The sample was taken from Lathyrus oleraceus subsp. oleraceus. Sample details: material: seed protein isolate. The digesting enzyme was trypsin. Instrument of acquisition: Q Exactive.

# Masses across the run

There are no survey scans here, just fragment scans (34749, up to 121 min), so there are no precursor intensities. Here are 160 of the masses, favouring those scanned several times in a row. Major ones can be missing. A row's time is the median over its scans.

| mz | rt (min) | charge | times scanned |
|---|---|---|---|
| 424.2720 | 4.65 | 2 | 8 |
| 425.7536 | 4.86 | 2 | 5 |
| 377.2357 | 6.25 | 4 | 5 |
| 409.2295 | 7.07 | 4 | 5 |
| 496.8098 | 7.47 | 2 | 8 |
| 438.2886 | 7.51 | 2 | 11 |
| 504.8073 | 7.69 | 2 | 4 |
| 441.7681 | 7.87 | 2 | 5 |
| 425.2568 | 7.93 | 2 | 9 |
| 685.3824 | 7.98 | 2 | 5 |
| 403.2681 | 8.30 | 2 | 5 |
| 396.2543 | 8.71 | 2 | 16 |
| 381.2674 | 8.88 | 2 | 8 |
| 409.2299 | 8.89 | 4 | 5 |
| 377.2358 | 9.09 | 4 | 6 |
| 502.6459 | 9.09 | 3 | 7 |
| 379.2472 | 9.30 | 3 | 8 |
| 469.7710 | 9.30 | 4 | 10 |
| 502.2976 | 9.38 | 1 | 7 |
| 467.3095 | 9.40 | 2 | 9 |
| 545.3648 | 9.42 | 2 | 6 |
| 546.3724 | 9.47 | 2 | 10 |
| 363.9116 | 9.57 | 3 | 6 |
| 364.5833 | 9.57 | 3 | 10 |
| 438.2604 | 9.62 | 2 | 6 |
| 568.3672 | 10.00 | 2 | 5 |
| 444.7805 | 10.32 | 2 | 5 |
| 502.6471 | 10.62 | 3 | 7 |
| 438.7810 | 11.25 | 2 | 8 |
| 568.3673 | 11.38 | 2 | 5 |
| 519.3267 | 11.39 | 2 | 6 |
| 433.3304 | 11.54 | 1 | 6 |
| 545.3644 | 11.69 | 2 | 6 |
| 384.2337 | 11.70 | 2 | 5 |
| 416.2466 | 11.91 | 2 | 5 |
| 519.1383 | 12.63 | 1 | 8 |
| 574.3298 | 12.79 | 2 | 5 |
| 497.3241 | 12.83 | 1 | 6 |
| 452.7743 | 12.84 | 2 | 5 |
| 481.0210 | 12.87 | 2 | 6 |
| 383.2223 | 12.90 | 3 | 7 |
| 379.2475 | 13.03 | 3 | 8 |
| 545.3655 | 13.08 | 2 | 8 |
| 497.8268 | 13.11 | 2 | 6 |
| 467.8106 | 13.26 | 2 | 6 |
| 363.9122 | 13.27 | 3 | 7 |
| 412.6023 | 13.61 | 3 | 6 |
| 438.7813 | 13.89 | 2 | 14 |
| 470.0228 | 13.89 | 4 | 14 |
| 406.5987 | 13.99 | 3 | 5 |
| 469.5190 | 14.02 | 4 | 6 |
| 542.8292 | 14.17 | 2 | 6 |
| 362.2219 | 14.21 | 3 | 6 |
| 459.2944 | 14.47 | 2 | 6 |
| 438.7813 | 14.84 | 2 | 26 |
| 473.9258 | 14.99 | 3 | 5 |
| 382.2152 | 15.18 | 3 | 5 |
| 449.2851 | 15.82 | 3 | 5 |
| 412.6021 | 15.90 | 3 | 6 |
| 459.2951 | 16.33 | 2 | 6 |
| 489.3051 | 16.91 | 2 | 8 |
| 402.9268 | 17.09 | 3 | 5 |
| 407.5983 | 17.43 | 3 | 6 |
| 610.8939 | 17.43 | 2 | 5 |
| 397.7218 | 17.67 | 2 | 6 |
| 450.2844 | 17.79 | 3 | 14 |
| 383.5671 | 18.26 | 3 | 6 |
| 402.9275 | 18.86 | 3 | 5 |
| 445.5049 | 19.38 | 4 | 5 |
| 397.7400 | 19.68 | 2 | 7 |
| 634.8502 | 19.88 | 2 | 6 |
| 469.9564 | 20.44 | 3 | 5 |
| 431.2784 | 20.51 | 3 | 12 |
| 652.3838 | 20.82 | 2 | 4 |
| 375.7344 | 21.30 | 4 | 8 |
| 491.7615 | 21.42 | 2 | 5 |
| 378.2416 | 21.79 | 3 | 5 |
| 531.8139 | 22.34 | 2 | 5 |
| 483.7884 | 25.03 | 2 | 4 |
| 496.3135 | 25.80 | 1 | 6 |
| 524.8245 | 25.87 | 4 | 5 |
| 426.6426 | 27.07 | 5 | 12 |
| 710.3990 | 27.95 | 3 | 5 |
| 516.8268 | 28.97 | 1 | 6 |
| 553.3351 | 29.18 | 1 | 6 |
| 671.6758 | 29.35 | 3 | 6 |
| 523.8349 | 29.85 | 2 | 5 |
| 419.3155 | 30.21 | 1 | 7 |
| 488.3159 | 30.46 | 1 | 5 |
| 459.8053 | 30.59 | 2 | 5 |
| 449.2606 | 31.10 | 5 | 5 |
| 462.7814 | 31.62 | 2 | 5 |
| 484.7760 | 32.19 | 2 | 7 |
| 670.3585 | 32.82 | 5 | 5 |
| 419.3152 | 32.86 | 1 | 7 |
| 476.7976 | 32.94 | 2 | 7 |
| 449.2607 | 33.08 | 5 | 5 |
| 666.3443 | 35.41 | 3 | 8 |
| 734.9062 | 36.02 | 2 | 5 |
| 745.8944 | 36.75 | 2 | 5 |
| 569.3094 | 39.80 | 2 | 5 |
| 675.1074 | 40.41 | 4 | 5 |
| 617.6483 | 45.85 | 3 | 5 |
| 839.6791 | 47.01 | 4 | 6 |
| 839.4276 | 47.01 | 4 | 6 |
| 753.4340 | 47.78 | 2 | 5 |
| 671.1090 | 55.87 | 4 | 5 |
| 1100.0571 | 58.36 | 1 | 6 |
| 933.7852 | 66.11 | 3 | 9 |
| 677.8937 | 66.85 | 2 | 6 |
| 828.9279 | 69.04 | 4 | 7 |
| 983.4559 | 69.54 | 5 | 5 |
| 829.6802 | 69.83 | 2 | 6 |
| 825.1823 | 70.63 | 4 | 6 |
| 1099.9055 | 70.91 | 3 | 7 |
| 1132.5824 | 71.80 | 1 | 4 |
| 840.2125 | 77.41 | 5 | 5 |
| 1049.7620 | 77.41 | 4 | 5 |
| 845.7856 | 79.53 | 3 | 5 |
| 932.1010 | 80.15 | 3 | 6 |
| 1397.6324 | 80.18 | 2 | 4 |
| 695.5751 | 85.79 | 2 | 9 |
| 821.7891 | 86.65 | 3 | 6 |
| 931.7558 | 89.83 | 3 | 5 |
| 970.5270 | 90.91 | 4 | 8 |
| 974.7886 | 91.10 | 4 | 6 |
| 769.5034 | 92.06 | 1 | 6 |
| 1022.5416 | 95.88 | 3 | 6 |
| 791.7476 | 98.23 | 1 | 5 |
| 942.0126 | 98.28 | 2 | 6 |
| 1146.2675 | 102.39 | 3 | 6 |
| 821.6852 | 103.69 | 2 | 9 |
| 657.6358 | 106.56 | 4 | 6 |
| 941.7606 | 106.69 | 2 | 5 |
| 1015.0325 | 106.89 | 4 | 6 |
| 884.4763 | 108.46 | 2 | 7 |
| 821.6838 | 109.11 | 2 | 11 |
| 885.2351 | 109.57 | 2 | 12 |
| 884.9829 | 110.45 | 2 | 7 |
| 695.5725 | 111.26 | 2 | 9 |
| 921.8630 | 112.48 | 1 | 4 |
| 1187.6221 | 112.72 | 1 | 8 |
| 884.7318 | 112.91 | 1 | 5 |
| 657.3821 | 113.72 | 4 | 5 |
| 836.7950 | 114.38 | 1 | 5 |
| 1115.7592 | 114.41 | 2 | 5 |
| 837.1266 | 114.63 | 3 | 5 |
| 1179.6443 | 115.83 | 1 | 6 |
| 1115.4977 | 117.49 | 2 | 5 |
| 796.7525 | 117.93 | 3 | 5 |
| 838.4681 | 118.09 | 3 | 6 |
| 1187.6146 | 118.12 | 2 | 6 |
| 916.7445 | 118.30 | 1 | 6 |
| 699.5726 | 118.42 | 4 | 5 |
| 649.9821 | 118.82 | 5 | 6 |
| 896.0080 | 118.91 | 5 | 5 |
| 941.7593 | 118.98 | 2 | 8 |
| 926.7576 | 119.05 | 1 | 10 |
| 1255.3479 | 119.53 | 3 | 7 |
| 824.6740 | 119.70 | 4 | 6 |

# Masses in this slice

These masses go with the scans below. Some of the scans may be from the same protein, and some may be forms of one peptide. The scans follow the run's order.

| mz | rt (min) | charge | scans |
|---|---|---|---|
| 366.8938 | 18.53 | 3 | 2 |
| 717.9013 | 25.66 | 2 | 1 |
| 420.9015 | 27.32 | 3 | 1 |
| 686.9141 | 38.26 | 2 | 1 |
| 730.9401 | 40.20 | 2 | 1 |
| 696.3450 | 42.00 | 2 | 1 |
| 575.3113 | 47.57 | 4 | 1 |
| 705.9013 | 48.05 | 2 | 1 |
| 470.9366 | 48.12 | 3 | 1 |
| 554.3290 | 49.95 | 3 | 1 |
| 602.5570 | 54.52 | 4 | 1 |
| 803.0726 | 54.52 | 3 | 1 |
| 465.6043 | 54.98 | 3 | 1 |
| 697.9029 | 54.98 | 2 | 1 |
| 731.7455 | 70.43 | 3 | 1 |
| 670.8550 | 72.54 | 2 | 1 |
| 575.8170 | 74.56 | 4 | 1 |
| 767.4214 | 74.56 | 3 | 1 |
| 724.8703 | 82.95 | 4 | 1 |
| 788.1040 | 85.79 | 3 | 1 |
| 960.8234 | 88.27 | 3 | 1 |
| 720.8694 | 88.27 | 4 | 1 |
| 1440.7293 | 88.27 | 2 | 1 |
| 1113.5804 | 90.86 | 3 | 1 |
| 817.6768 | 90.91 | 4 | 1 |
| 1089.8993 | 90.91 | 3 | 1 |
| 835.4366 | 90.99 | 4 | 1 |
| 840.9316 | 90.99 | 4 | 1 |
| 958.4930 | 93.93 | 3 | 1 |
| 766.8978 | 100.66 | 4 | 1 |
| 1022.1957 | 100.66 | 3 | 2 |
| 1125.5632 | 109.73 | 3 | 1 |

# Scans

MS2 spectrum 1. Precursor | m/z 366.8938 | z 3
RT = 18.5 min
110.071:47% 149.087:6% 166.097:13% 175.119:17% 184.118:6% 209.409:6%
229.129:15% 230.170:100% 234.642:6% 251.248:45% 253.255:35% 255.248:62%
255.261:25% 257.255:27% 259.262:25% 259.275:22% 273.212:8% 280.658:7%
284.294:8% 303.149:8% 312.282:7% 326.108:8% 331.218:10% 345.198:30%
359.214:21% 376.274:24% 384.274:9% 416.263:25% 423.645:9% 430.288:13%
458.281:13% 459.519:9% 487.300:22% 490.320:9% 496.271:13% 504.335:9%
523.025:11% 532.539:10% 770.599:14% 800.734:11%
Ranking: no confident match

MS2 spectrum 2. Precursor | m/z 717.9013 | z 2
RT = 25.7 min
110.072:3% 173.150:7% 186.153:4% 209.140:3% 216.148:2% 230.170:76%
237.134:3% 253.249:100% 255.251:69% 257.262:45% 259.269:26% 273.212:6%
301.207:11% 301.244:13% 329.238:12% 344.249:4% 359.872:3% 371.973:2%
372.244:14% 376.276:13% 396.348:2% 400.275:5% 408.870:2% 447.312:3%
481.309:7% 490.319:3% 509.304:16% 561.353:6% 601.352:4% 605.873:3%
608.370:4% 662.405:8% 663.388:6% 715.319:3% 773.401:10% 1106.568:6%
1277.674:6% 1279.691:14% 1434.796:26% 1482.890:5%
Ranking:
  [+229.1629]-VASNGDTANK[+229.1629] - 90%
Fragment ions:
y1	376.28
y2	490.32
y3	561.35
y4	662.41
y9	1106.57
b1	329.24
b2	400.28
b4	601.35
b6	773.40
a1	301.24
prec	1434.80
cleaved tag	230.17

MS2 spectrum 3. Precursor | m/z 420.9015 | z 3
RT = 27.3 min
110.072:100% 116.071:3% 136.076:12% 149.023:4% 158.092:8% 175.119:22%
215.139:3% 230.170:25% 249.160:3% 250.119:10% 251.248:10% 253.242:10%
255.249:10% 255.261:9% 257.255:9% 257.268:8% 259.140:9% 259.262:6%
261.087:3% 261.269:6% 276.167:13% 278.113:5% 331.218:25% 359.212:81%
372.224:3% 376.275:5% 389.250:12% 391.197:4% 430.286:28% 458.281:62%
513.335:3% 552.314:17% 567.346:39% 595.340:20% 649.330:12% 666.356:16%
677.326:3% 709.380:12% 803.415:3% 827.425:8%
Ranking:
  [+229.1629]-EVHNYLTR - 99%
Fragment ions:
y1	175.12
y2	276.17
y3	389.25
y4	552.31
y5	666.36
y6	803.42
b1	359.21
b2	458.28
b3	595.34
b4	709.38
y1-NH3	158.09
y2-NH3	259.14
y3-NH3	372.22
y5-NH3	649.33
a1	331.22
a2	430.29
a3	567.35
LT internal	215.14
NY-CO internal	250.12
NY internal	278.11
NYL internal	391.20
imm(H)	110.07
imm(Y)	136.08
cleaved tag	230.17

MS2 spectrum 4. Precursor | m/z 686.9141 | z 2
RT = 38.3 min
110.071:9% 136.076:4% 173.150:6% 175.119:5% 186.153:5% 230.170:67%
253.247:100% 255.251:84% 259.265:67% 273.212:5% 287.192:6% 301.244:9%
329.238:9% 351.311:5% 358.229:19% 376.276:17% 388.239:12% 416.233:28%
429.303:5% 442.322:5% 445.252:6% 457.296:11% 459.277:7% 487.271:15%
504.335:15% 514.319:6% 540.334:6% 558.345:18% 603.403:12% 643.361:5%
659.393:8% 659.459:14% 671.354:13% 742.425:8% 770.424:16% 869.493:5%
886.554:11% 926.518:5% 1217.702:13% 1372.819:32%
Ranking:
  [+229.1629]-GEAPSVVGAK[+229.1629] - 99%
Fragment ions:
y1	376.28
y3	504.34
y4	603.40
y7	886.55
b1	287.19
b2	416.23
b3	487.27
b5	671.35
b6	770.42
b7	869.49
b8	926.52
y2-H2O	429.30
a2	388.24
a3	459.28
a5	643.36
a6	742.43
prec	1372.82
cleaved tag	230.17

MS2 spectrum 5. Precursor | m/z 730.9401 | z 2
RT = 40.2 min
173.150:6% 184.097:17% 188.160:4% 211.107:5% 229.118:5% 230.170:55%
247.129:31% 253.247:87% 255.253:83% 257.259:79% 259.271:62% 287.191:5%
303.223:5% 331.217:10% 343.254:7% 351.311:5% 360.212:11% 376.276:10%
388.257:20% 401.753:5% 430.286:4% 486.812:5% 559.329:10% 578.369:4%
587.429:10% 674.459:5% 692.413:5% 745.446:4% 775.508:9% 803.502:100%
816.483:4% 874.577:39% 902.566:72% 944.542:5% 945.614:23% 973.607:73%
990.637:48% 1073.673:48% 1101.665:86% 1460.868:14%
Ranking:
  [+229.1629]-TVEPINTTK[+229.1629] - 90%
Fragment ions:
y1	376.28
y3	578.37
y4	692.41
b1	331.22
b2	430.29
b3	559.33
a1	303.22
prec	1460.87
cleaved tag	230.17

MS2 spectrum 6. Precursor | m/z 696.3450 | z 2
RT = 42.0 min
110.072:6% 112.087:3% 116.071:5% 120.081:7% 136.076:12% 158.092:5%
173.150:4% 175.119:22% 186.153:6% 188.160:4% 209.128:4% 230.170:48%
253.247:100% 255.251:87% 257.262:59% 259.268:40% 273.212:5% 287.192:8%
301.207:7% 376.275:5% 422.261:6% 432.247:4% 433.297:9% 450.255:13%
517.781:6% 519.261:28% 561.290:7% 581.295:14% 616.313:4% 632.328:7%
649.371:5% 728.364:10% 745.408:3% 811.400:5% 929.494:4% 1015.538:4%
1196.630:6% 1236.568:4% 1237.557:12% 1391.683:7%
Ranking:
  [+229.1629]-GYMFTTSAER - 99%
Fragment ions:
y1	175.12
y7	811.40
b1	287.19
b2	450.26
b3	581.30
b4	728.36
y1-NH3	158.09
b2-H2O	432.25
a2	422.26
prec	1391.68
imm(R-NH3)	112.09
imm(F)	120.08
imm(Y)	136.08
cleaved tag	230.17

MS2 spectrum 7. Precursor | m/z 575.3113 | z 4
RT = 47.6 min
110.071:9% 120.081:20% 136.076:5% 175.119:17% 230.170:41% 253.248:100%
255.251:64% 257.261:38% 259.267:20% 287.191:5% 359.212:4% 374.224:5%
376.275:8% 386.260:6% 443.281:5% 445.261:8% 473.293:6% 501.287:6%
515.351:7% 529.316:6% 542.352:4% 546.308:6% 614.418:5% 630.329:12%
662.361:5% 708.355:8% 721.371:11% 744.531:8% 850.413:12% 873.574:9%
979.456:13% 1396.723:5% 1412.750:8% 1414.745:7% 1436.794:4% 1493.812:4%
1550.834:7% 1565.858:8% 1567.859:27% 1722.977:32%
Ranking:
  [+229.1629]-DGVEFEVDK[+229.1629]IPGAGHGGR - 60%
Fragment ions:
y1	175.12
y8	708.36
b3	501.29
b4	630.33
a2	374.22
a3	473.29
imm(H)	110.07
imm(F)	120.08
cleaved tag	230.17

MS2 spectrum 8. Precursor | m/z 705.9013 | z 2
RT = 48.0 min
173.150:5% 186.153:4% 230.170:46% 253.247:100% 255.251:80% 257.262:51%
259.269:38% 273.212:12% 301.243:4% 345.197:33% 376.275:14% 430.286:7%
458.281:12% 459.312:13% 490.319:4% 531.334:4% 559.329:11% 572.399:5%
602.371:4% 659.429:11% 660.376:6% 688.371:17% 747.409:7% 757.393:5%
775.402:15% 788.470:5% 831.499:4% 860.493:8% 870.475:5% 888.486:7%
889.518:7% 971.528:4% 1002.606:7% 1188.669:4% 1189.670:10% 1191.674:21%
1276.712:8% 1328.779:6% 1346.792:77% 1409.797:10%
Ranking:
  [+229.1629]-DLTESLM[+15.9949]K[+229.1629] - 99%
Fragment ions:
y1	376.28
b1	345.20
b2	458.28
b3	559.33
b4	688.37
b5	775.40
b6	888.49
y2-CH4SO	459.31
y3-CH4SO	572.40
y4-CH4SO	659.43
y5-CH4SO	788.47
y6-CH4SO	889.52
y7-CH4SO	1002.61
b5-H2O	757.39
b6-H2O	870.48
b7-CH4SO	971.53
a2	430.29
a3	531.33
a4	660.38
a5	747.41
a6	860.49
cleaved tag	230.17

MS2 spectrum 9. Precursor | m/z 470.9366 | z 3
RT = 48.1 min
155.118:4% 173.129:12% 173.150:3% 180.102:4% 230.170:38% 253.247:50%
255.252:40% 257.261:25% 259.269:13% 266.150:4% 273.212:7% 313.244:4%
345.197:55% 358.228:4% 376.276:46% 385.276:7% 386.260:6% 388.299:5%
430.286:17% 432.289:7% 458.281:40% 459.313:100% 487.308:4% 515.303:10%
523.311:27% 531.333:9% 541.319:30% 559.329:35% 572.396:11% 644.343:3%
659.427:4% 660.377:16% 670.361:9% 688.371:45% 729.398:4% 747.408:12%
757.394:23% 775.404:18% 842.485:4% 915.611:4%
The same neutral mass as scan 8, at another charge and at about the same time. The peaks in common include scan 8's b1, b2, b3, b4, b5 and y1.
Ranking:
  [+229.1629]-DLTESLM[+15.9949]K[+229.1629] - 99%
Fragment ions:
y1	376.28
y2	523.31
b1	345.20
b2	458.28
b3	559.33
b4	688.37
b5	775.40
y2-CH4SO	459.31
y3-CH4SO	572.40
y4-CH4SO	659.43
b3-H2O	541.32
b4-H2O	670.36
b5-H2O	757.39
a2	430.29
a3	531.33
a4	660.38
a5	747.41
cleaved tag	230.17

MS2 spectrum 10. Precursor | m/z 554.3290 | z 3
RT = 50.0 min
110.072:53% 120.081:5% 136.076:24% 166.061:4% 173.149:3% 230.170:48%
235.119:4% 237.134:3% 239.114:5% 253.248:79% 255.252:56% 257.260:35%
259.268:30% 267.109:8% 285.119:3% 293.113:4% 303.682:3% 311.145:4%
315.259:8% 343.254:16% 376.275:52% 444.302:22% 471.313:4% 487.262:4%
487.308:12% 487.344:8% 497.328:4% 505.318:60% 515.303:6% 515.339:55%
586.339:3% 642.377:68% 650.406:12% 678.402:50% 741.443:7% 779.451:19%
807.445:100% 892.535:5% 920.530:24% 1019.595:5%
Ranking:
  [+229.1629]-LTAYELVHEK[+229.1629] - 99%
Fragment ions:
y1	376.28
y2	505.32
y3	642.38
y4	741.44
b1	343.25
b2	444.30
b3	515.34
b4	678.40
b5	807.45
b6	920.53
b7	1019.60
y2-H2O	487.31
b3-H2O	497.33
a1	315.26
a3	487.34
a4	650.41
a5	779.45
a6	892.54
VH internal	237.13
HE-CO internal	239.11
HE internal	267.11
YE internal	293.11
imm(H)	110.07
imm(Y)	136.08
cleaved tag	230.17

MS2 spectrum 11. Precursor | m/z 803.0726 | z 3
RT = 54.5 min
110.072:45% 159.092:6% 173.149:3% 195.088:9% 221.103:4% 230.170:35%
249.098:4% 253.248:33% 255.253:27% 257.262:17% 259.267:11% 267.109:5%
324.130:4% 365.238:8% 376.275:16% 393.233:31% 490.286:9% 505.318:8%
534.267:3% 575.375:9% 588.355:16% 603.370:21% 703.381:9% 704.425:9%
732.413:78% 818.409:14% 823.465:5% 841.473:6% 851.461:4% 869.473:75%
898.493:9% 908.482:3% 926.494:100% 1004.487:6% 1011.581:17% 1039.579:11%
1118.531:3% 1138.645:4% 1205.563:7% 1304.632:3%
Ranking:
  [+229.1629]-YPIEHGIVSNWDDM[+15.9949]EK[+229.1629] - 99%
Fragment ions:
y1	376.28
y2	505.32
b1	393.23
b2	490.29
b3	603.37
b4	732.41
b5	869.47
b6	926.49
b7	1039.58
b8	1138.65
y3-CH4SO	588.36
y4-CH4SO	703.38
y5-CH4SO	818.41
y6-CH4SO	1004.49
y7-CH4SO	1118.53
y8-CH4SO	1205.56
y9-CH4SO	1304.63
b5-H2O	851.46
b6-H2O	908.48
a1	365.24
a3	575.38
a5	841.47
a6	898.49
a7	1011.58
HG internal	195.09
EH-H2O internal	249.10
EH internal	267.11
EHG internal	324.13
PIEHG internal	534.27
imm(H)	110.07
imm(W)	159.09
cleaved tag	230.17

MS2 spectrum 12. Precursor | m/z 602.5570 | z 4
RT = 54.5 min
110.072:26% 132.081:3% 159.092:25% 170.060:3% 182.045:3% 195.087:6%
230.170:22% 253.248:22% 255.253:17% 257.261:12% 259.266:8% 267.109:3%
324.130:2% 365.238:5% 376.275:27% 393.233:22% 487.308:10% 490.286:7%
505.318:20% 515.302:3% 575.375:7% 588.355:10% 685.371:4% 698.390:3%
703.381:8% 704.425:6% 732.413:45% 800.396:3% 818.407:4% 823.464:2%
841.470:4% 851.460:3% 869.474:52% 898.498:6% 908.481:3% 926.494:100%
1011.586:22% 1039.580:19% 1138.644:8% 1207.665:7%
Same neutral mass as scan 11, at another charge and at about the same time. Shared peaks include scan 11's b2, b4, b5, b6, b7, b8, y1 and y2.
Ranking:
  [+229.1629]-YPIEHGIVSNWDDM[+15.9949]EK[+229.1629] - 98%
Fragment ions:
y1	376.28
y2	505.32
b1	393.23
b2	490.29
b4	732.41
b5	869.47
b6	926.49
b7	1039.58
b8	1138.64
y2-H2O	487.31
y3-CH4SO	588.36
y4-CH4SO	703.38
y5-CH4SO	818.41
b5-H2O	851.46
b6-H2O	908.48
b9-H2O	1207.67
a1	365.24
a3	575.38
a6	898.50
a7	1011.59
HG internal	195.09
EH internal	267.11
EHG internal	324.13
imm(H)	110.07
imm(W)	159.09
cleaved tag	230.17

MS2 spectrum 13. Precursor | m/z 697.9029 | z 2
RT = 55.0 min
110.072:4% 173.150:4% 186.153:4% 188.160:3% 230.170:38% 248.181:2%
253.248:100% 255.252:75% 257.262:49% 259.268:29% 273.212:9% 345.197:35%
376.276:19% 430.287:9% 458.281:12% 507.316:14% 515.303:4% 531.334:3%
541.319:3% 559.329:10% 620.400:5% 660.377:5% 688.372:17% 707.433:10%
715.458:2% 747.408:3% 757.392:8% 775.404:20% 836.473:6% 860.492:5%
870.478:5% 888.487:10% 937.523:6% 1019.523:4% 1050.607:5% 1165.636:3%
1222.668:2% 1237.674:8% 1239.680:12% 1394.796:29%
Compared with scan 9, the neutral mass is about 16.00 Da lighter. Recurring here: that scan's b1, b2, b3, b4, b5 and y1. Shifted by that mass: scan 9's y2 to 507.32.
Ranking:
  [+229.1629]-DLTESLMK[+229.1629] - 99%
Fragment ions:
y1	376.28
y2	507.32
y3	620.40
y4	707.43
y5	836.47
y6	937.52
y7	1050.61
b1	345.20
b2	458.28
b3	559.33
b4	688.37
b5	775.40
b6	888.49
b7	1019.52
b3-H2O	541.32
b5-H2O	757.39
b6-H2O	870.48
a2	430.29
a3	531.33
a4	660.38
a5	747.41
a6	860.49
prec	1394.80
cleaved tag	230.17

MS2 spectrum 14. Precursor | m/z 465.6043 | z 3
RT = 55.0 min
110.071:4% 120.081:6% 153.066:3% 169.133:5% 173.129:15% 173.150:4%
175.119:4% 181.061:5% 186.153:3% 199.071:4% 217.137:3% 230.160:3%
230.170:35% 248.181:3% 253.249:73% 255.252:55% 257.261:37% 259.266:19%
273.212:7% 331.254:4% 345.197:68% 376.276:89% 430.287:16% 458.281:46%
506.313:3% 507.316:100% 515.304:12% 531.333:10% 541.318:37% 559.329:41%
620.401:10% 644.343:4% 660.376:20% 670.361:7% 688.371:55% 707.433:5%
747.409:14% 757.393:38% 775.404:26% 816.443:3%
The same neutral mass as scan 13, in a different charge state and at about the same time. Recurring here: scan 13's b2, b3, b4, b5, y1, y2, y3 and y4.
Ranking:
  [+229.1629]-DLTESLMK[+229.1629] - 99%
Fragment ions:
y1	376.28
y2	507.32
y3	620.40
y4	707.43
b1	345.20
b2	458.28
b3	559.33
b4	688.37
b5	775.40
b3-H2O	541.32
b4-H2O	670.36
b5-H2O	757.39
a2	430.29
a3	531.33
a4	660.38
a5	747.41
cleaved tag	230.17

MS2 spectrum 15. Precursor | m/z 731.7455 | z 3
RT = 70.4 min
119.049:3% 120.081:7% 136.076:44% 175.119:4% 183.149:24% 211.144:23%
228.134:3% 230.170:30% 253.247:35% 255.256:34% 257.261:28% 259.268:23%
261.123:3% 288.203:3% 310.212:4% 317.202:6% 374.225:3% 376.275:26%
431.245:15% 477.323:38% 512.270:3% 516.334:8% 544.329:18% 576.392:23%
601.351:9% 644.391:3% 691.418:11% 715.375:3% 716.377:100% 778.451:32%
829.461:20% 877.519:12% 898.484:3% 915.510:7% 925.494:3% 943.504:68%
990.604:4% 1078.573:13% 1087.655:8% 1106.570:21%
Ranking:
  [+229.1629]-SGGLGDLNYPLVSDVTK[+229.1629] - 99%
Fragment ions:
y1	376.28
y2	477.32
y3	576.39
y4	691.42
y5	778.45
y6	877.52
y7	990.60
y8	1087.66
b1	317.20
b2	374.23
b3	431.25
b4	544.33
b5	601.35
b6	716.38
b7	829.46
b8	943.50
b9	1106.57
b8-H2O	925.49
a4	516.33
a8	915.51
a9	1078.57
PL-CO internal	183.15
PL internal	211.14
LN internal	228.13
YP internal	261.12
PLV internal	310.21
PLVSD internal	512.27
imm(Y)	136.08
cleaved tag	230.17

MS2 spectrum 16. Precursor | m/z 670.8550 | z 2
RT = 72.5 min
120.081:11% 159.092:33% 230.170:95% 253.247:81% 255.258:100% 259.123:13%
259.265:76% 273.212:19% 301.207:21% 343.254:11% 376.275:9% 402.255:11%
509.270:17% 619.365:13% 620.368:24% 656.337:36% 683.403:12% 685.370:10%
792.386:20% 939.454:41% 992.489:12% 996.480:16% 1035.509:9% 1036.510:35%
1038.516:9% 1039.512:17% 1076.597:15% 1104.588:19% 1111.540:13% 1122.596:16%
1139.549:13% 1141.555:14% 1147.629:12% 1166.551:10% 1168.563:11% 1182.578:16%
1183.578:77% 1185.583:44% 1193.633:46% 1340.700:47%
Ranking: no reliable match

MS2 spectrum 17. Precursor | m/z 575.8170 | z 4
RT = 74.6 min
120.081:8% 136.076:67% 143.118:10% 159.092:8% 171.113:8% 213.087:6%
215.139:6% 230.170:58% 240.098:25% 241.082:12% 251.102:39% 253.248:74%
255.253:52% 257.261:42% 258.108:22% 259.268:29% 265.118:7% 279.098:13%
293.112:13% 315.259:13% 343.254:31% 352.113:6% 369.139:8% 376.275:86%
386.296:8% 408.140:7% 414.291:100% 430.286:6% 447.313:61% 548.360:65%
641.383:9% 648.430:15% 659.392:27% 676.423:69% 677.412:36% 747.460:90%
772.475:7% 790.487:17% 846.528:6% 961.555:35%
Ranking:
  [+229.1629]-LAYVAVDYEQELETAK[+229.1629] - 99%
Fragment ions:
y1	376.28
y2	447.31
y3	548.36
y5	790.49
b1	343.25
b2	414.29
b4	676.42
b5	747.46
b6	846.53
b7	961.56
y2-NH3	430.29
y4-H2O	659.39
y5-H2O	772.48
a1	315.26
a2	386.30
a4	648.43
VA-CO internal	143.12
VA internal	171.11
EQ-H2O internal	240.10
DY-CO internal	251.10
EQ internal	258.11
YE-CO internal	265.12
DY internal	279.10
YE internal	293.11
DYE internal	408.14
imm(Y)	136.08
cleaved tag	230.17

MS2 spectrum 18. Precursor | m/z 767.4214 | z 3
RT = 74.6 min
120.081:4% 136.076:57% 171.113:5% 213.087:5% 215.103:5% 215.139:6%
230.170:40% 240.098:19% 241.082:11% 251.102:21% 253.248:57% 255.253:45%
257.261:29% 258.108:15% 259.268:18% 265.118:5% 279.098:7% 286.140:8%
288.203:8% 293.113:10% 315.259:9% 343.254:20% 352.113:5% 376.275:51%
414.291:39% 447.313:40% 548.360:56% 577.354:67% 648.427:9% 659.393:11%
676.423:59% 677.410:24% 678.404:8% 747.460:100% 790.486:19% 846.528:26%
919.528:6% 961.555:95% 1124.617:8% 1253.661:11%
Same neutral mass as scan 17, at another charge and at about the same time. Shared peaks include that scan's b4, b5, b6, b7, y1, y2, y3 and y5.
Ranking:
  [+229.1629]-LAYVAVDYEQELETAK[+229.1629] - 99%
Fragment ions:
y1	376.28
y2	447.31
y3	548.36
y5	790.49
y6	919.53
b1	343.25
b2	414.29
b3	577.35
b4	676.42
b5	747.46
b6	846.53
b7	961.56
b8	1124.62
b9	1253.66
y4-H2O	659.39
a1	315.26
a4	648.43
VA internal	171.11
VD internal	215.10
EQ-H2O internal	240.10
DY-CO internal	251.10
EQ internal	258.11
YE-CO internal	265.12
DY internal	279.10
AVD internal	286.14
YE internal	293.11
imm(Y)	136.08
cleaved tag	230.17

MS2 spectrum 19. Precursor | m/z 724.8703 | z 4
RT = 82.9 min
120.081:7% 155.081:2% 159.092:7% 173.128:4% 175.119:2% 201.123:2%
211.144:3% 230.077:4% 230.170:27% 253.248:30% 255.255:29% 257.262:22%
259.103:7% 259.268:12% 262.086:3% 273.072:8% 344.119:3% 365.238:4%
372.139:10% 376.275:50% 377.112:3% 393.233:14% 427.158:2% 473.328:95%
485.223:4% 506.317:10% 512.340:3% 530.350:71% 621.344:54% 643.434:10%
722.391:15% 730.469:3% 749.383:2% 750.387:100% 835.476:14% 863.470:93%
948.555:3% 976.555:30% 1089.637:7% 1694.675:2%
Ranking:
  [+229.1629]-YLDELILNDNM[+15.9949]WDDGNSLGPK[+229.1629] - 98%
Fragment ions:
y1	376.28
y2	473.33
y3	530.35
y4	643.43
y5	730.47
b1	393.23
b2	506.32
b3	621.34
b4	750.39
b5	863.47
b6	976.56
b7	1089.64
y3-H2O	512.34
a1	365.24
a4	722.39
a5	835.48
a6	948.56
GP internal	155.08
SL-CO internal	173.13
SL internal	201.12
ND internal	230.08
GNS internal	259.10
NM[+15.9949] internal	262.09
NDN internal	344.12
DNM[+15.9949] internal	377.11
imm(W)	159.09
cleaved tag	230.17

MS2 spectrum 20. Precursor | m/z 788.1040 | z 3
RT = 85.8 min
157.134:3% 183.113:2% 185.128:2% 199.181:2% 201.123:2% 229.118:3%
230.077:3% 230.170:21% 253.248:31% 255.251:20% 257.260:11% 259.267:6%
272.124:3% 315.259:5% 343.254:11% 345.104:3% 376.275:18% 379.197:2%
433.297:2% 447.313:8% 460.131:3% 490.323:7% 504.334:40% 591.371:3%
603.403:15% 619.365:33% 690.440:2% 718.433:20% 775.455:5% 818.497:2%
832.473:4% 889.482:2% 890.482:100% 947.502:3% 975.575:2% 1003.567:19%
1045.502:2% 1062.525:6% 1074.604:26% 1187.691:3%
Ranking:
  [+229.1629]-IFEVGDIAILDDNDVGAK[+229.1629] - 99%
Fragment ions:
y1	376.28
y2	447.31
y3	504.33
y4	603.40
y6	832.47
y7	947.50
y8	1062.53
b1	343.25
b2	490.32
b3	619.37
b4	718.43
b5	775.46
b6	890.48
b7	1003.57
b8	1074.60
b9	1187.69
y8-NH3	1045.50
a1	315.26
a3	591.37
a4	690.44
a7	975.58
IA-CO internal	157.13
IA internal	185.13
EV-CO internal	201.12
EV internal	229.12
DN internal	230.08
VGD internal	272.12
DDN internal	345.10
DDND internal	460.13
cleaved tag	230.17

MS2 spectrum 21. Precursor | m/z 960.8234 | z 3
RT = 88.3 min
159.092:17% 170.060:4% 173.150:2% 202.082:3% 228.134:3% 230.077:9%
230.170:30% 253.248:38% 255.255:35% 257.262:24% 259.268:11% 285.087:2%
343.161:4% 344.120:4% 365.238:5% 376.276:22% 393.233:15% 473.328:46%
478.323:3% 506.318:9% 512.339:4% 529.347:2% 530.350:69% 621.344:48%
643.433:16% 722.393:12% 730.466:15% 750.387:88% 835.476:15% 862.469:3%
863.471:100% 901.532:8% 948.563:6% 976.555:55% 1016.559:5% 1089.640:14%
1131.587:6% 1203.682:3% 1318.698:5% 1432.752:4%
Compared with scan 19, this peptide measures about 16.00 Da lighter. Recurring here: scan 19's b5, b6, b7, y1, y2, y3, y4 and y5.
Ranking:
  [+229.1629]-YLDELILNDNMWDDGNSLGPK[+229.1629] - 99%
Fragment ions:
y1	376.28
y2	473.33
y3	530.35
y4	643.43
y5	730.47
y7	901.53
y8	1016.56
y9	1131.59
b1	393.23
b2	506.32
b3	621.34
b4	750.39
b5	863.47
b6	976.56
b7	1089.64
b8	1203.68
b9	1318.70
b10	1432.75
y3-H2O	512.34
a1	365.24
a2	478.32
a4	722.39
a5	835.48
a6	948.56
NS internal	202.08
LN internal	228.13
ND internal	230.08
LND internal	343.16
NDN internal	344.12
imm(W)	159.09
cleaved tag	230.17

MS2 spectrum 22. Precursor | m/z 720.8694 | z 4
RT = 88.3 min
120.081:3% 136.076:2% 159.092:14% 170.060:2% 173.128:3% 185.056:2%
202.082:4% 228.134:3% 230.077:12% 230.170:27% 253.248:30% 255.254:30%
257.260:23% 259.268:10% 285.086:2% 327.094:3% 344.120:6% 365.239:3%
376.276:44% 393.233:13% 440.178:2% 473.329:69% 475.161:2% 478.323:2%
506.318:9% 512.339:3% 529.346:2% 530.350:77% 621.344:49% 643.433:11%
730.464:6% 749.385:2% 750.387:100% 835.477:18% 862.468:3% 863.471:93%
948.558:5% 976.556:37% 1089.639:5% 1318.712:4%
The same neutral mass as scan 21, in a different charge state and at about the same time. The peaks in common include scan 21's b6, b7, b9, y1, y2, y3, y4 and y5.
Ranking:
  [+229.1629]-YLDELILNDNMWDDGNSLGPK[+229.1629] - 99%
Fragment ions:
y1	376.28
y2	473.33
y3	530.35
y4	643.43
y5	730.46
b1	393.23
b2	506.32
b3	621.34
b4	750.39
b5	863.47
b6	976.56
b7	1089.64
b9	1318.71
y3-H2O	512.34
a1	365.24
a2	478.32
a5	835.48
a6	948.56
NS internal	202.08
LN internal	228.13
ND internal	230.08
NDN internal	344.12
NDNM internal	475.16
imm(Y)	136.08
imm(W)	159.09
cleaved tag	230.17

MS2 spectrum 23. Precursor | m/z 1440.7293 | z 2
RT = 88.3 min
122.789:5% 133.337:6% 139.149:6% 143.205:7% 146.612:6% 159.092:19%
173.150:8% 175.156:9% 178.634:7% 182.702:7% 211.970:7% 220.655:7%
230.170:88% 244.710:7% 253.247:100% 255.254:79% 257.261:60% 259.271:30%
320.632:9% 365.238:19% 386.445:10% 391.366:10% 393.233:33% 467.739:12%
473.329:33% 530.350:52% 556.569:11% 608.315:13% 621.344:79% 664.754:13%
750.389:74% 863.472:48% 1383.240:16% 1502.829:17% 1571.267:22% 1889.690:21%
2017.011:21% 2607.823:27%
Same neutral mass as scan 21, at another charge and at about the same time. Shared peaks include scan 21's b1, b3, b4, b5, y2 and y3.
Ranking:
  [+229.1629]-YLDELILNDNMWDDGNSLGPK[+229.1629] - 90%
Fragment ions:
y2	473.33
y3	530.35
b1	393.23
b3	621.34
b4	750.39
b5	863.47
a1	365.24
imm(W)	159.09
cleaved tag	230.17

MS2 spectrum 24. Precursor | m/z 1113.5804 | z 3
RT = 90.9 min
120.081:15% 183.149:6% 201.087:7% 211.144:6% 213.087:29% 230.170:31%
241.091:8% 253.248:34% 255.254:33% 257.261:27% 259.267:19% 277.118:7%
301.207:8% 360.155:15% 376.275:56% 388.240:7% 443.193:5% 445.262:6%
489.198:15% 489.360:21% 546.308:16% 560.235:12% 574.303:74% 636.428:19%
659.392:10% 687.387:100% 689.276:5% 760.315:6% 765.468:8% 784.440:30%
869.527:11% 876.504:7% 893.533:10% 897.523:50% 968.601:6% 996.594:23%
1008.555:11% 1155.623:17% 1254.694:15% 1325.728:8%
Ranking:
  [+229.1629]-ASGELPLVGNSAPDFEAEAVFDQEFIK[+229.1629] - 99%
Fragment ions:
y1	376.28
y2	489.36
y3	636.43
y4	765.47
y5	893.53
y6	1008.56
y7	1155.62
b1	301.21
b2	388.24
b3	445.26
b4	574.30
b5	687.39
b6	784.44
b7	897.52
b8	996.59
b11	1254.69
b12	1325.73
y5-NH3	876.50
a4	546.31
a5	659.39
a7	869.53
a8	968.60
LP-CO internal	183.15
EA internal	201.09
LP internal	211.14
PD internal	213.09
FE internal	277.12
PDF internal	360.16
PDFE internal	489.20
PDFEA internal	560.24
PDFEAE internal	689.28
imm(F)	120.08
cleaved tag	230.17

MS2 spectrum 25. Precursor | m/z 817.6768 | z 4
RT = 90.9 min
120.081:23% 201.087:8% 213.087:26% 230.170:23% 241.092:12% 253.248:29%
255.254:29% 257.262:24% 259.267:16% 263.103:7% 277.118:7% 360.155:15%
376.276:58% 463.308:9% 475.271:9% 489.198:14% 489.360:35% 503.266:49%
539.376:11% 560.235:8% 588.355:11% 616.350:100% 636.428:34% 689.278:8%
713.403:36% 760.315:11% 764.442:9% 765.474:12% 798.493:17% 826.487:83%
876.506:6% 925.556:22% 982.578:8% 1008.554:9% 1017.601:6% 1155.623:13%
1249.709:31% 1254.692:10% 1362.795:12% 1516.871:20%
Compared with scan 24, this peptide measures about 71.04 Da lighter. Recurring here: scan 24's y1, y2, y3, y4, y6 and y7. Shifted by that mass: scan 24's b4 to 503.27 (b3 here), b5 to 616.35 (b4 here), b6 to 713.40 (b5 here), b7 to 826.49 (b6 here), b8 to 925.56 (b7 here).
Ranking:
  [+229.1629]-SGELPLVGNSAPDFEAEAVFDQEFIK[+229.1629] - 99%
Fragment ions:
y1	376.28
y2	489.36
y3	636.43
y4	765.47
y6	1008.55
y7	1155.62
b3	503.27
b4	616.35
b5	713.40
b6	826.49
b7	925.56
b8	982.58
b11	1254.69
y5-NH3	876.51
a3	475.27
a4	588.36
a6	798.49
EA internal	201.09
PD internal	213.09
DF internal	263.10
FE internal	277.12
PDF internal	360.16
PDFE internal	489.20
PDFEA internal	560.24
PDFEAE internal	689.28
imm(F)	120.08
cleaved tag	230.17

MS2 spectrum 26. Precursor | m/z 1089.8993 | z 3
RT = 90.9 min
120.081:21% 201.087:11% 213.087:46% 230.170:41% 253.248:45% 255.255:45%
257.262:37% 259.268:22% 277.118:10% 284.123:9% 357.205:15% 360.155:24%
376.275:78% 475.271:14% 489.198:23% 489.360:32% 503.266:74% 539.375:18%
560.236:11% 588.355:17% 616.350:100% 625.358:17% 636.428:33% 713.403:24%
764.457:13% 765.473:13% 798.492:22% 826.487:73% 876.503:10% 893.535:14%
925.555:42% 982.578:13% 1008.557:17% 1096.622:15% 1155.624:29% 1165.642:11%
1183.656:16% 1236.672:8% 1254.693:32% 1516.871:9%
The same neutral mass as scan 25, at another charge and at about the same time. Shared peaks include scan 25's b8, b11, y1, y2, y3, y4, y6 and y7.
Ranking:
  [+229.1629]-SGELPLVGNSAPDFEAEAVFDQEFIK[+229.1629] - 99%
Fragment ions:
y1	376.28
y2	489.36
y3	636.43
y4	765.47
y5	893.54
y6	1008.56
y7	1155.62
b3	503.27
b4	616.35
b5	713.40
b6	826.49
b7	925.56
b8	982.58
b9	1096.62
b10	1183.66
b11	1254.69
y5-NH3	876.50
b10-H2O	1165.64
b11-H2O	1236.67
a3	475.27
a4	588.36
a6	798.49
EA internal	201.09
PD internal	213.09
FE internal	277.12
APD internal	284.12
PDF internal	360.16
PDFE internal	489.20
PDFEA internal	560.24
imm(F)	120.08
cleaved tag	230.17

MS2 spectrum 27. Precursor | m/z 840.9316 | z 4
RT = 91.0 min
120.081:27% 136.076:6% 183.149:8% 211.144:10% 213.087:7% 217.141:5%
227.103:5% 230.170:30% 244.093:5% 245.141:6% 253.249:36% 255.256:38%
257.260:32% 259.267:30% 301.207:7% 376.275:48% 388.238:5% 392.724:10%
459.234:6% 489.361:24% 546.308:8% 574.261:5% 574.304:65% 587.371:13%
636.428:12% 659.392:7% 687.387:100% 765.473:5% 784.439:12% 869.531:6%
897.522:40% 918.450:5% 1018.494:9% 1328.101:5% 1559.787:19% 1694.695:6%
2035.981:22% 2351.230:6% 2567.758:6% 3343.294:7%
Relative to scan 24, this peptide measures about 21.98 Da heavier. The peaks in common include that scan's b4, b5, b6, b7, y1, y2, y3 and y4.
Ranking:
  [+229.1629]-ASGELPLVGNSAPDFEAEAVFDQEFIK[+229.1629] with a sodium ion in place of a proton (+21.982 Da) (unlocalised) - 90%
Fragment ions:
y1	376.28
y2	489.36
y3	636.43
y4	765.47
y15^2+	1018.49
b1	301.21
b2	388.24
b4	574.30
b5	687.39
b6	784.44
b7	897.52
b14	1559.79
b18	2035.98
a4	546.31
a5	659.39
a7	869.53
LP-CO internal	183.15
LP internal	211.14
DQ internal	244.09
imm(F)	120.08
cleaved tag	230.17

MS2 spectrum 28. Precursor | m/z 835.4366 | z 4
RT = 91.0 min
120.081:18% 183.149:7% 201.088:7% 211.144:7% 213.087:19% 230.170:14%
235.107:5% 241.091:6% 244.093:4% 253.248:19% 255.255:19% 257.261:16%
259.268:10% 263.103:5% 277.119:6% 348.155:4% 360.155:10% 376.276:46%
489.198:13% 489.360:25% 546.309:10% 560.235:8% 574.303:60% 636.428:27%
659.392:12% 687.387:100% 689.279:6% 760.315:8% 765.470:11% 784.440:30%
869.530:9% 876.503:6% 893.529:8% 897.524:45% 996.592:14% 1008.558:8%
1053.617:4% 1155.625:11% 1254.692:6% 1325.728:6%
The same neutral mass as scan 24, in a different charge state and at about the same time. The peaks in common include scan 24's b12, y1, y2, y3, y4, y5, y6 and y7.
Ranking:
  [+229.1629]-ASGELPLVGNSAPDFEAEAVFDQEFIK[+229.1629] - 99%
Fragment ions:
y1	376.28
y2	489.36
y3	636.43
y4	765.47
y5	893.53
y6	1008.56
y7	1155.63
b4	574.30
b5	687.39
b6	784.44
b7	897.52
b8	996.59
b9	1053.62
b11	1254.69
b12	1325.73
y5-NH3	876.50
a4	546.31
a5	659.39
a7	869.53
LP-CO internal	183.15
EA internal	201.09
LP internal	211.14
PD internal	213.09
DF-CO internal	235.11
DQ internal	244.09
DF internal	263.10
FE internal	277.12
FEA internal	348.16
PDF internal	360.16
PDFE internal	489.20
PDFEA internal	560.24
PDFEAE internal	689.28
imm(F)	120.08
cleaved tag	230.17

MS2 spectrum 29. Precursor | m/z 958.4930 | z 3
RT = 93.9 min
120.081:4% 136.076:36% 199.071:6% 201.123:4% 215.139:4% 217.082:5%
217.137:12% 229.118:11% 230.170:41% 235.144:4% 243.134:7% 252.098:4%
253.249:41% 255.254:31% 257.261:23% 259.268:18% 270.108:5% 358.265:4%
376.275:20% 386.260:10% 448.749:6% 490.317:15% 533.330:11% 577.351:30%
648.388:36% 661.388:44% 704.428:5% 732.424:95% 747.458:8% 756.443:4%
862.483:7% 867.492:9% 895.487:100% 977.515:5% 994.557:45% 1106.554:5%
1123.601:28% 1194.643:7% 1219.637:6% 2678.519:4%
Ranking:
  [+229.1629]-GVFQAYVEASEIMLEDDVASNK[+229.1629] - 99%
Fragment ions:
y1	376.28
y2	490.32
y3	577.35
y4	648.39
y5	747.46
y6	862.48
y7	977.52
y8	1106.55
y9	1219.64
b2	386.26
b3	533.33
b4	661.39
b5	732.42
b6	895.49
b7	994.56
b8	1123.60
b9	1194.64
a2	358.27
a5	704.43
a6	867.49
SE-H2O internal	199.07
VE-CO internal	201.12
EI-CO internal	215.14
SE internal	217.08
VE internal	229.12
EI internal	243.13
imm(F)	120.08
imm(Y)	136.08
cleaved tag	230.17

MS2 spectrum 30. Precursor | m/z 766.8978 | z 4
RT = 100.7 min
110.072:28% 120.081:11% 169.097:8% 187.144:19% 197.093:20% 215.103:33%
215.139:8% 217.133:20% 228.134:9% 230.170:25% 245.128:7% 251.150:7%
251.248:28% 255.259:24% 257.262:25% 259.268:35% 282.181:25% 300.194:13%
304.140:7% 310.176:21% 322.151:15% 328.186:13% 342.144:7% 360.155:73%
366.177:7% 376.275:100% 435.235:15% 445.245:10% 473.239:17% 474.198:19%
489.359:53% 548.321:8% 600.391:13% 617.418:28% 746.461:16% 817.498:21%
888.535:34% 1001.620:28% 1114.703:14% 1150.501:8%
Ranking:
  [+42.0106]-ATINPFDLLGDDAEDPSHLIAAEQLK[+229.1629] - 90%
Fragment ions:
y1	376.28
y2	489.36
y3	617.42
y4	746.46
y5	817.50
y6	888.54
y7	1001.62
y8	1114.70
b2	215.10
b3	328.19
y3-NH3	600.39
b2-H2O	197.09
b3-H2O	310.18
a3	300.19
TI-CO internal	187.14
TI internal	215.14
PF-CO internal	217.13
IN internal	228.13
PF internal	245.13
HL internal	251.15
PSH-H2O internal	304.14
PSH internal	322.15
PFD internal	360.16
PSHL internal	435.24
PFDL internal	473.24
NPFD internal	474.20
PSHLI internal	548.32
imm(H)	110.07
imm(F)	120.08
cleaved tag	230.17

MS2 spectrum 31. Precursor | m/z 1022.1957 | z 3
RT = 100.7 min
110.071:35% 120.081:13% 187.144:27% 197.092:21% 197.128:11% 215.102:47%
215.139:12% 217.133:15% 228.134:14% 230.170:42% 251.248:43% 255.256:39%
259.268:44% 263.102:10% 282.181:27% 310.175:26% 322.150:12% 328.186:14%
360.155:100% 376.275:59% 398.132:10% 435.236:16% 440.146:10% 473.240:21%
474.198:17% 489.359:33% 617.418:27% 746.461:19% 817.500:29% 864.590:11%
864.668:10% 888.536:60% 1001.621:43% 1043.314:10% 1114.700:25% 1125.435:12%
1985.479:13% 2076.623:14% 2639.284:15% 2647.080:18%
The same neutral mass as scan 30, in a different charge state and at about the same time. Recurring here: scan 30's y1, y2, y3, y4, y5, y6, y7 and y8.
Ranking:
  [+42.0106]-ATINPFDLLGDDAEDPSHLIAAEQLK[+229.1629] - 90%
Fragment ions:
y1	376.28
y2	489.36
y3	617.42
y4	746.46
y5	817.50
y6	888.54
y7	1001.62
y8	1114.70
b2	215.10
b3	328.19
b2-H2O	197.09
b3-H2O	310.18
TI-CO internal	187.14
TI-H2O internal	197.13
TI internal	215.14
IN internal	228.13
FD internal	263.10
PSH internal	322.15
PFD internal	360.16
PSHL internal	435.24
PFDL internal	473.24
NPFD internal	474.20
imm(H)	110.07
imm(F)	120.08
cleaved tag	230.17

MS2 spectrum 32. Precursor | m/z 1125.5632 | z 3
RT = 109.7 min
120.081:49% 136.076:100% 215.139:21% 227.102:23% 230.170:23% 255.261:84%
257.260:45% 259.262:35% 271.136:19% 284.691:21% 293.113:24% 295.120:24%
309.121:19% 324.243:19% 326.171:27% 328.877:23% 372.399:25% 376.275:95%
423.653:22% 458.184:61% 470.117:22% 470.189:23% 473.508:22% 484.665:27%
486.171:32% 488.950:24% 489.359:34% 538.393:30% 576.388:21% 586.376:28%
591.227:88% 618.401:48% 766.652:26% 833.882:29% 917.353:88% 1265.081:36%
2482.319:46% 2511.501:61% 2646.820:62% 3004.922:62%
Ranking: not identified

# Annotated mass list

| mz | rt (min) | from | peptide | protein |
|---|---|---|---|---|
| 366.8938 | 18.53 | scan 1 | no label | - |
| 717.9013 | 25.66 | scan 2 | [+229.1629]-VASNGDTANK[+229.1629] | Methylthioribose-1-phosphate isomerase (A0A9D5BKZ2) |
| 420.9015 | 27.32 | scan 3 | [+229.1629]-EVHNYLTR | Proteasome subunit beta (A0A9D4VVR8) |
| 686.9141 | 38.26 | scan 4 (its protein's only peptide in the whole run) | [+229.1629]-GEAPSVVGAK[+229.1629] | AMMECR1 domain-containing protein (A0A9D5AB90) (rests on one peptide) |
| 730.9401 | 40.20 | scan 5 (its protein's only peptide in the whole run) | [+229.1629]-TVEPINTTK[+229.1629] | Lipoyl-binding domain-containing protein (A0A9D5ADS7) (rests on one peptide) |
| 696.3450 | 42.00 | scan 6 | [+229.1629]-GYMFTTSAER | Actin-1 (P30164) |
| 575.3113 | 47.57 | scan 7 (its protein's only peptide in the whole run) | [+229.1629]-DGVEFEVDK[+229.1629]IPGAGHGGR (uncertain) | Uncharacterized protein (A0A9D4XI02), if the peptide is right (rests on one peptide) |
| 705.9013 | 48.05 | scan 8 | [+229.1629]-DLTESLM[+15.9949]K[+229.1629] | Actin-1 (P30164) |
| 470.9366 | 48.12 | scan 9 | [+229.1629]-DLTESLM[+15.9949]K[+229.1629] | Actin-1 (P30164) |
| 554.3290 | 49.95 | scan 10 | [+229.1629]-LTAYELVHEK[+229.1629] | Methylthioribose-1-phosphate isomerase (A0A9D5BKZ2) |
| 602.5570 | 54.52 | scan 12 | [+229.1629]-YPIEHGIVSNWDDM[+15.9949]EK[+229.1629] | Actin-1 (P30164) |
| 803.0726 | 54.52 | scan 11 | [+229.1629]-YPIEHGIVSNWDDM[+15.9949]EK[+229.1629] | Actin-1 (P30164) |
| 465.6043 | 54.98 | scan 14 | [+229.1629]-DLTESLMK[+229.1629] | Actin-1 (P30164) |
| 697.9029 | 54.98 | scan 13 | [+229.1629]-DLTESLMK[+229.1629] | Actin-1 (P30164) |
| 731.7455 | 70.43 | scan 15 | [+229.1629]-SGGLGDLNYPLVSDVTK[+229.1629] | thioredoxin-dependent peroxiredoxin (A0A9D4XUG1) |
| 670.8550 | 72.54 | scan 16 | no label | - |
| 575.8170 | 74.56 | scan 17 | [+229.1629]-LAYVAVDYEQELETAK[+229.1629] | a variant or close relative of Actin-1 (P30164) |
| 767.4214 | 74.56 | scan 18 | [+229.1629]-LAYVAVDYEQELETAK[+229.1629] | a variant or close relative of Actin-1 (P30164) |
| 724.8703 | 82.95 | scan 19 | [+229.1629]-YLDELILNDNM[+15.9949]WDDGNSLGPK[+229.1629] | Proteasome subunit beta (A0A9D4VVR8) |
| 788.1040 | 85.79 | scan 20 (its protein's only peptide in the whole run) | [+229.1629]-IFEVGDIAILDDNDVGAK[+229.1629] | phenylalanine--tRNA ligase (A0A9D4X9V9) (rests on one peptide) |
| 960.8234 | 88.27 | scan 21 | [+229.1629]-YLDELILNDNMWDDGNSLGPK[+229.1629] | Proteasome subunit beta (A0A9D4VVR8) |
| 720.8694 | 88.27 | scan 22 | [+229.1629]-YLDELILNDNMWDDGNSLGPK[+229.1629] | Proteasome subunit beta (A0A9D4VVR8) |
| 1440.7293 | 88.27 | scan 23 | [+229.1629]-YLDELILNDNMWDDGNSLGPK[+229.1629] | Proteasome subunit beta (A0A9D4VVR8) |
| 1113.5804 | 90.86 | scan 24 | [+229.1629]-ASGELPLVGNSAPDFEAEAVFDQEFIK[+229.1629] | thioredoxin-dependent peroxiredoxin (A0A9D4XUG1) |
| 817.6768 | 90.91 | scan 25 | [+229.1629]-SGELPLVGNSAPDFEAEAVFDQEFIK[+229.1629] | thioredoxin-dependent peroxiredoxin (A0A9D4XUG1) |
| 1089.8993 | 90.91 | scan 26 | [+229.1629]-SGELPLVGNSAPDFEAEAVFDQEFIK[+229.1629] | thioredoxin-dependent peroxiredoxin (A0A9D4XUG1) |
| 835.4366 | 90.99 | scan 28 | [+229.1629]-ASGELPLVGNSAPDFEAEAVFDQEFIK[+229.1629] | thioredoxin-dependent peroxiredoxin (A0A9D4XUG1) |
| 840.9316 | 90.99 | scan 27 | [+229.1629]-ASGELPLVGNSAPDFEAEAVFDQEFIK[+229.1629] + a sodium ion in place of a proton (+21.982 Da) (site open) | thioredoxin-dependent peroxiredoxin (A0A9D4XUG1) |
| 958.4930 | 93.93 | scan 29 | [+229.1629]-GVFQAYVEASEIMLEDDVASNK[+229.1629] | Methylthioribose-1-phosphate isomerase (A0A9D5BKZ2) |
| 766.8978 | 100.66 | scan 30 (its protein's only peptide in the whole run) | [+42.0106]-ATINPFDLLGDDAEDPSHLIAAEQLK[+229.1629] | Hyaluronan/mRNA-binding protein domain-containing protein (A0A9D5AT22) (rests on one peptide) |
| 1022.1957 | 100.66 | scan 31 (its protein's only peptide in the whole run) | [+42.0106]-ATINPFDLLGDDAEDPSHLIAAEQLK[+229.1629] | Hyaluronan/mRNA-binding protein domain-containing protein (A0A9D5AT22) (rests on one peptide) |
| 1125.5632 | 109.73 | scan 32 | no label | - |

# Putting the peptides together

- Scans 2, 10 and 29: 3 peptides of Methylthioribose-1-phosphate isomerase (KIW84_013725, A0A9D5BKZ2). These scans cover residues 128-149, 217-226 and 256-265 of its 615 residues.
- Scans 3, 19, 21, 22 and 23: 2 peptides of Proteasome subunit beta (KIW84_076103, A0A9D4VVR8). These scans cover residues 148-176 of its 305 residues.
- Scans 6, 8, 9, 11, 12, 13, 14, 17 and 18: 4 peptides of Actin-1 (P30164) or of its close relatives.
- Scans 15, 24, 25, 26, 27 and 28: 3 peptides of thioredoxin-dependent peroxiredoxin (KIW84_031243, A0A9D4XUG1). These scans cover residues 66-92 and 159-175 of its 264 residues.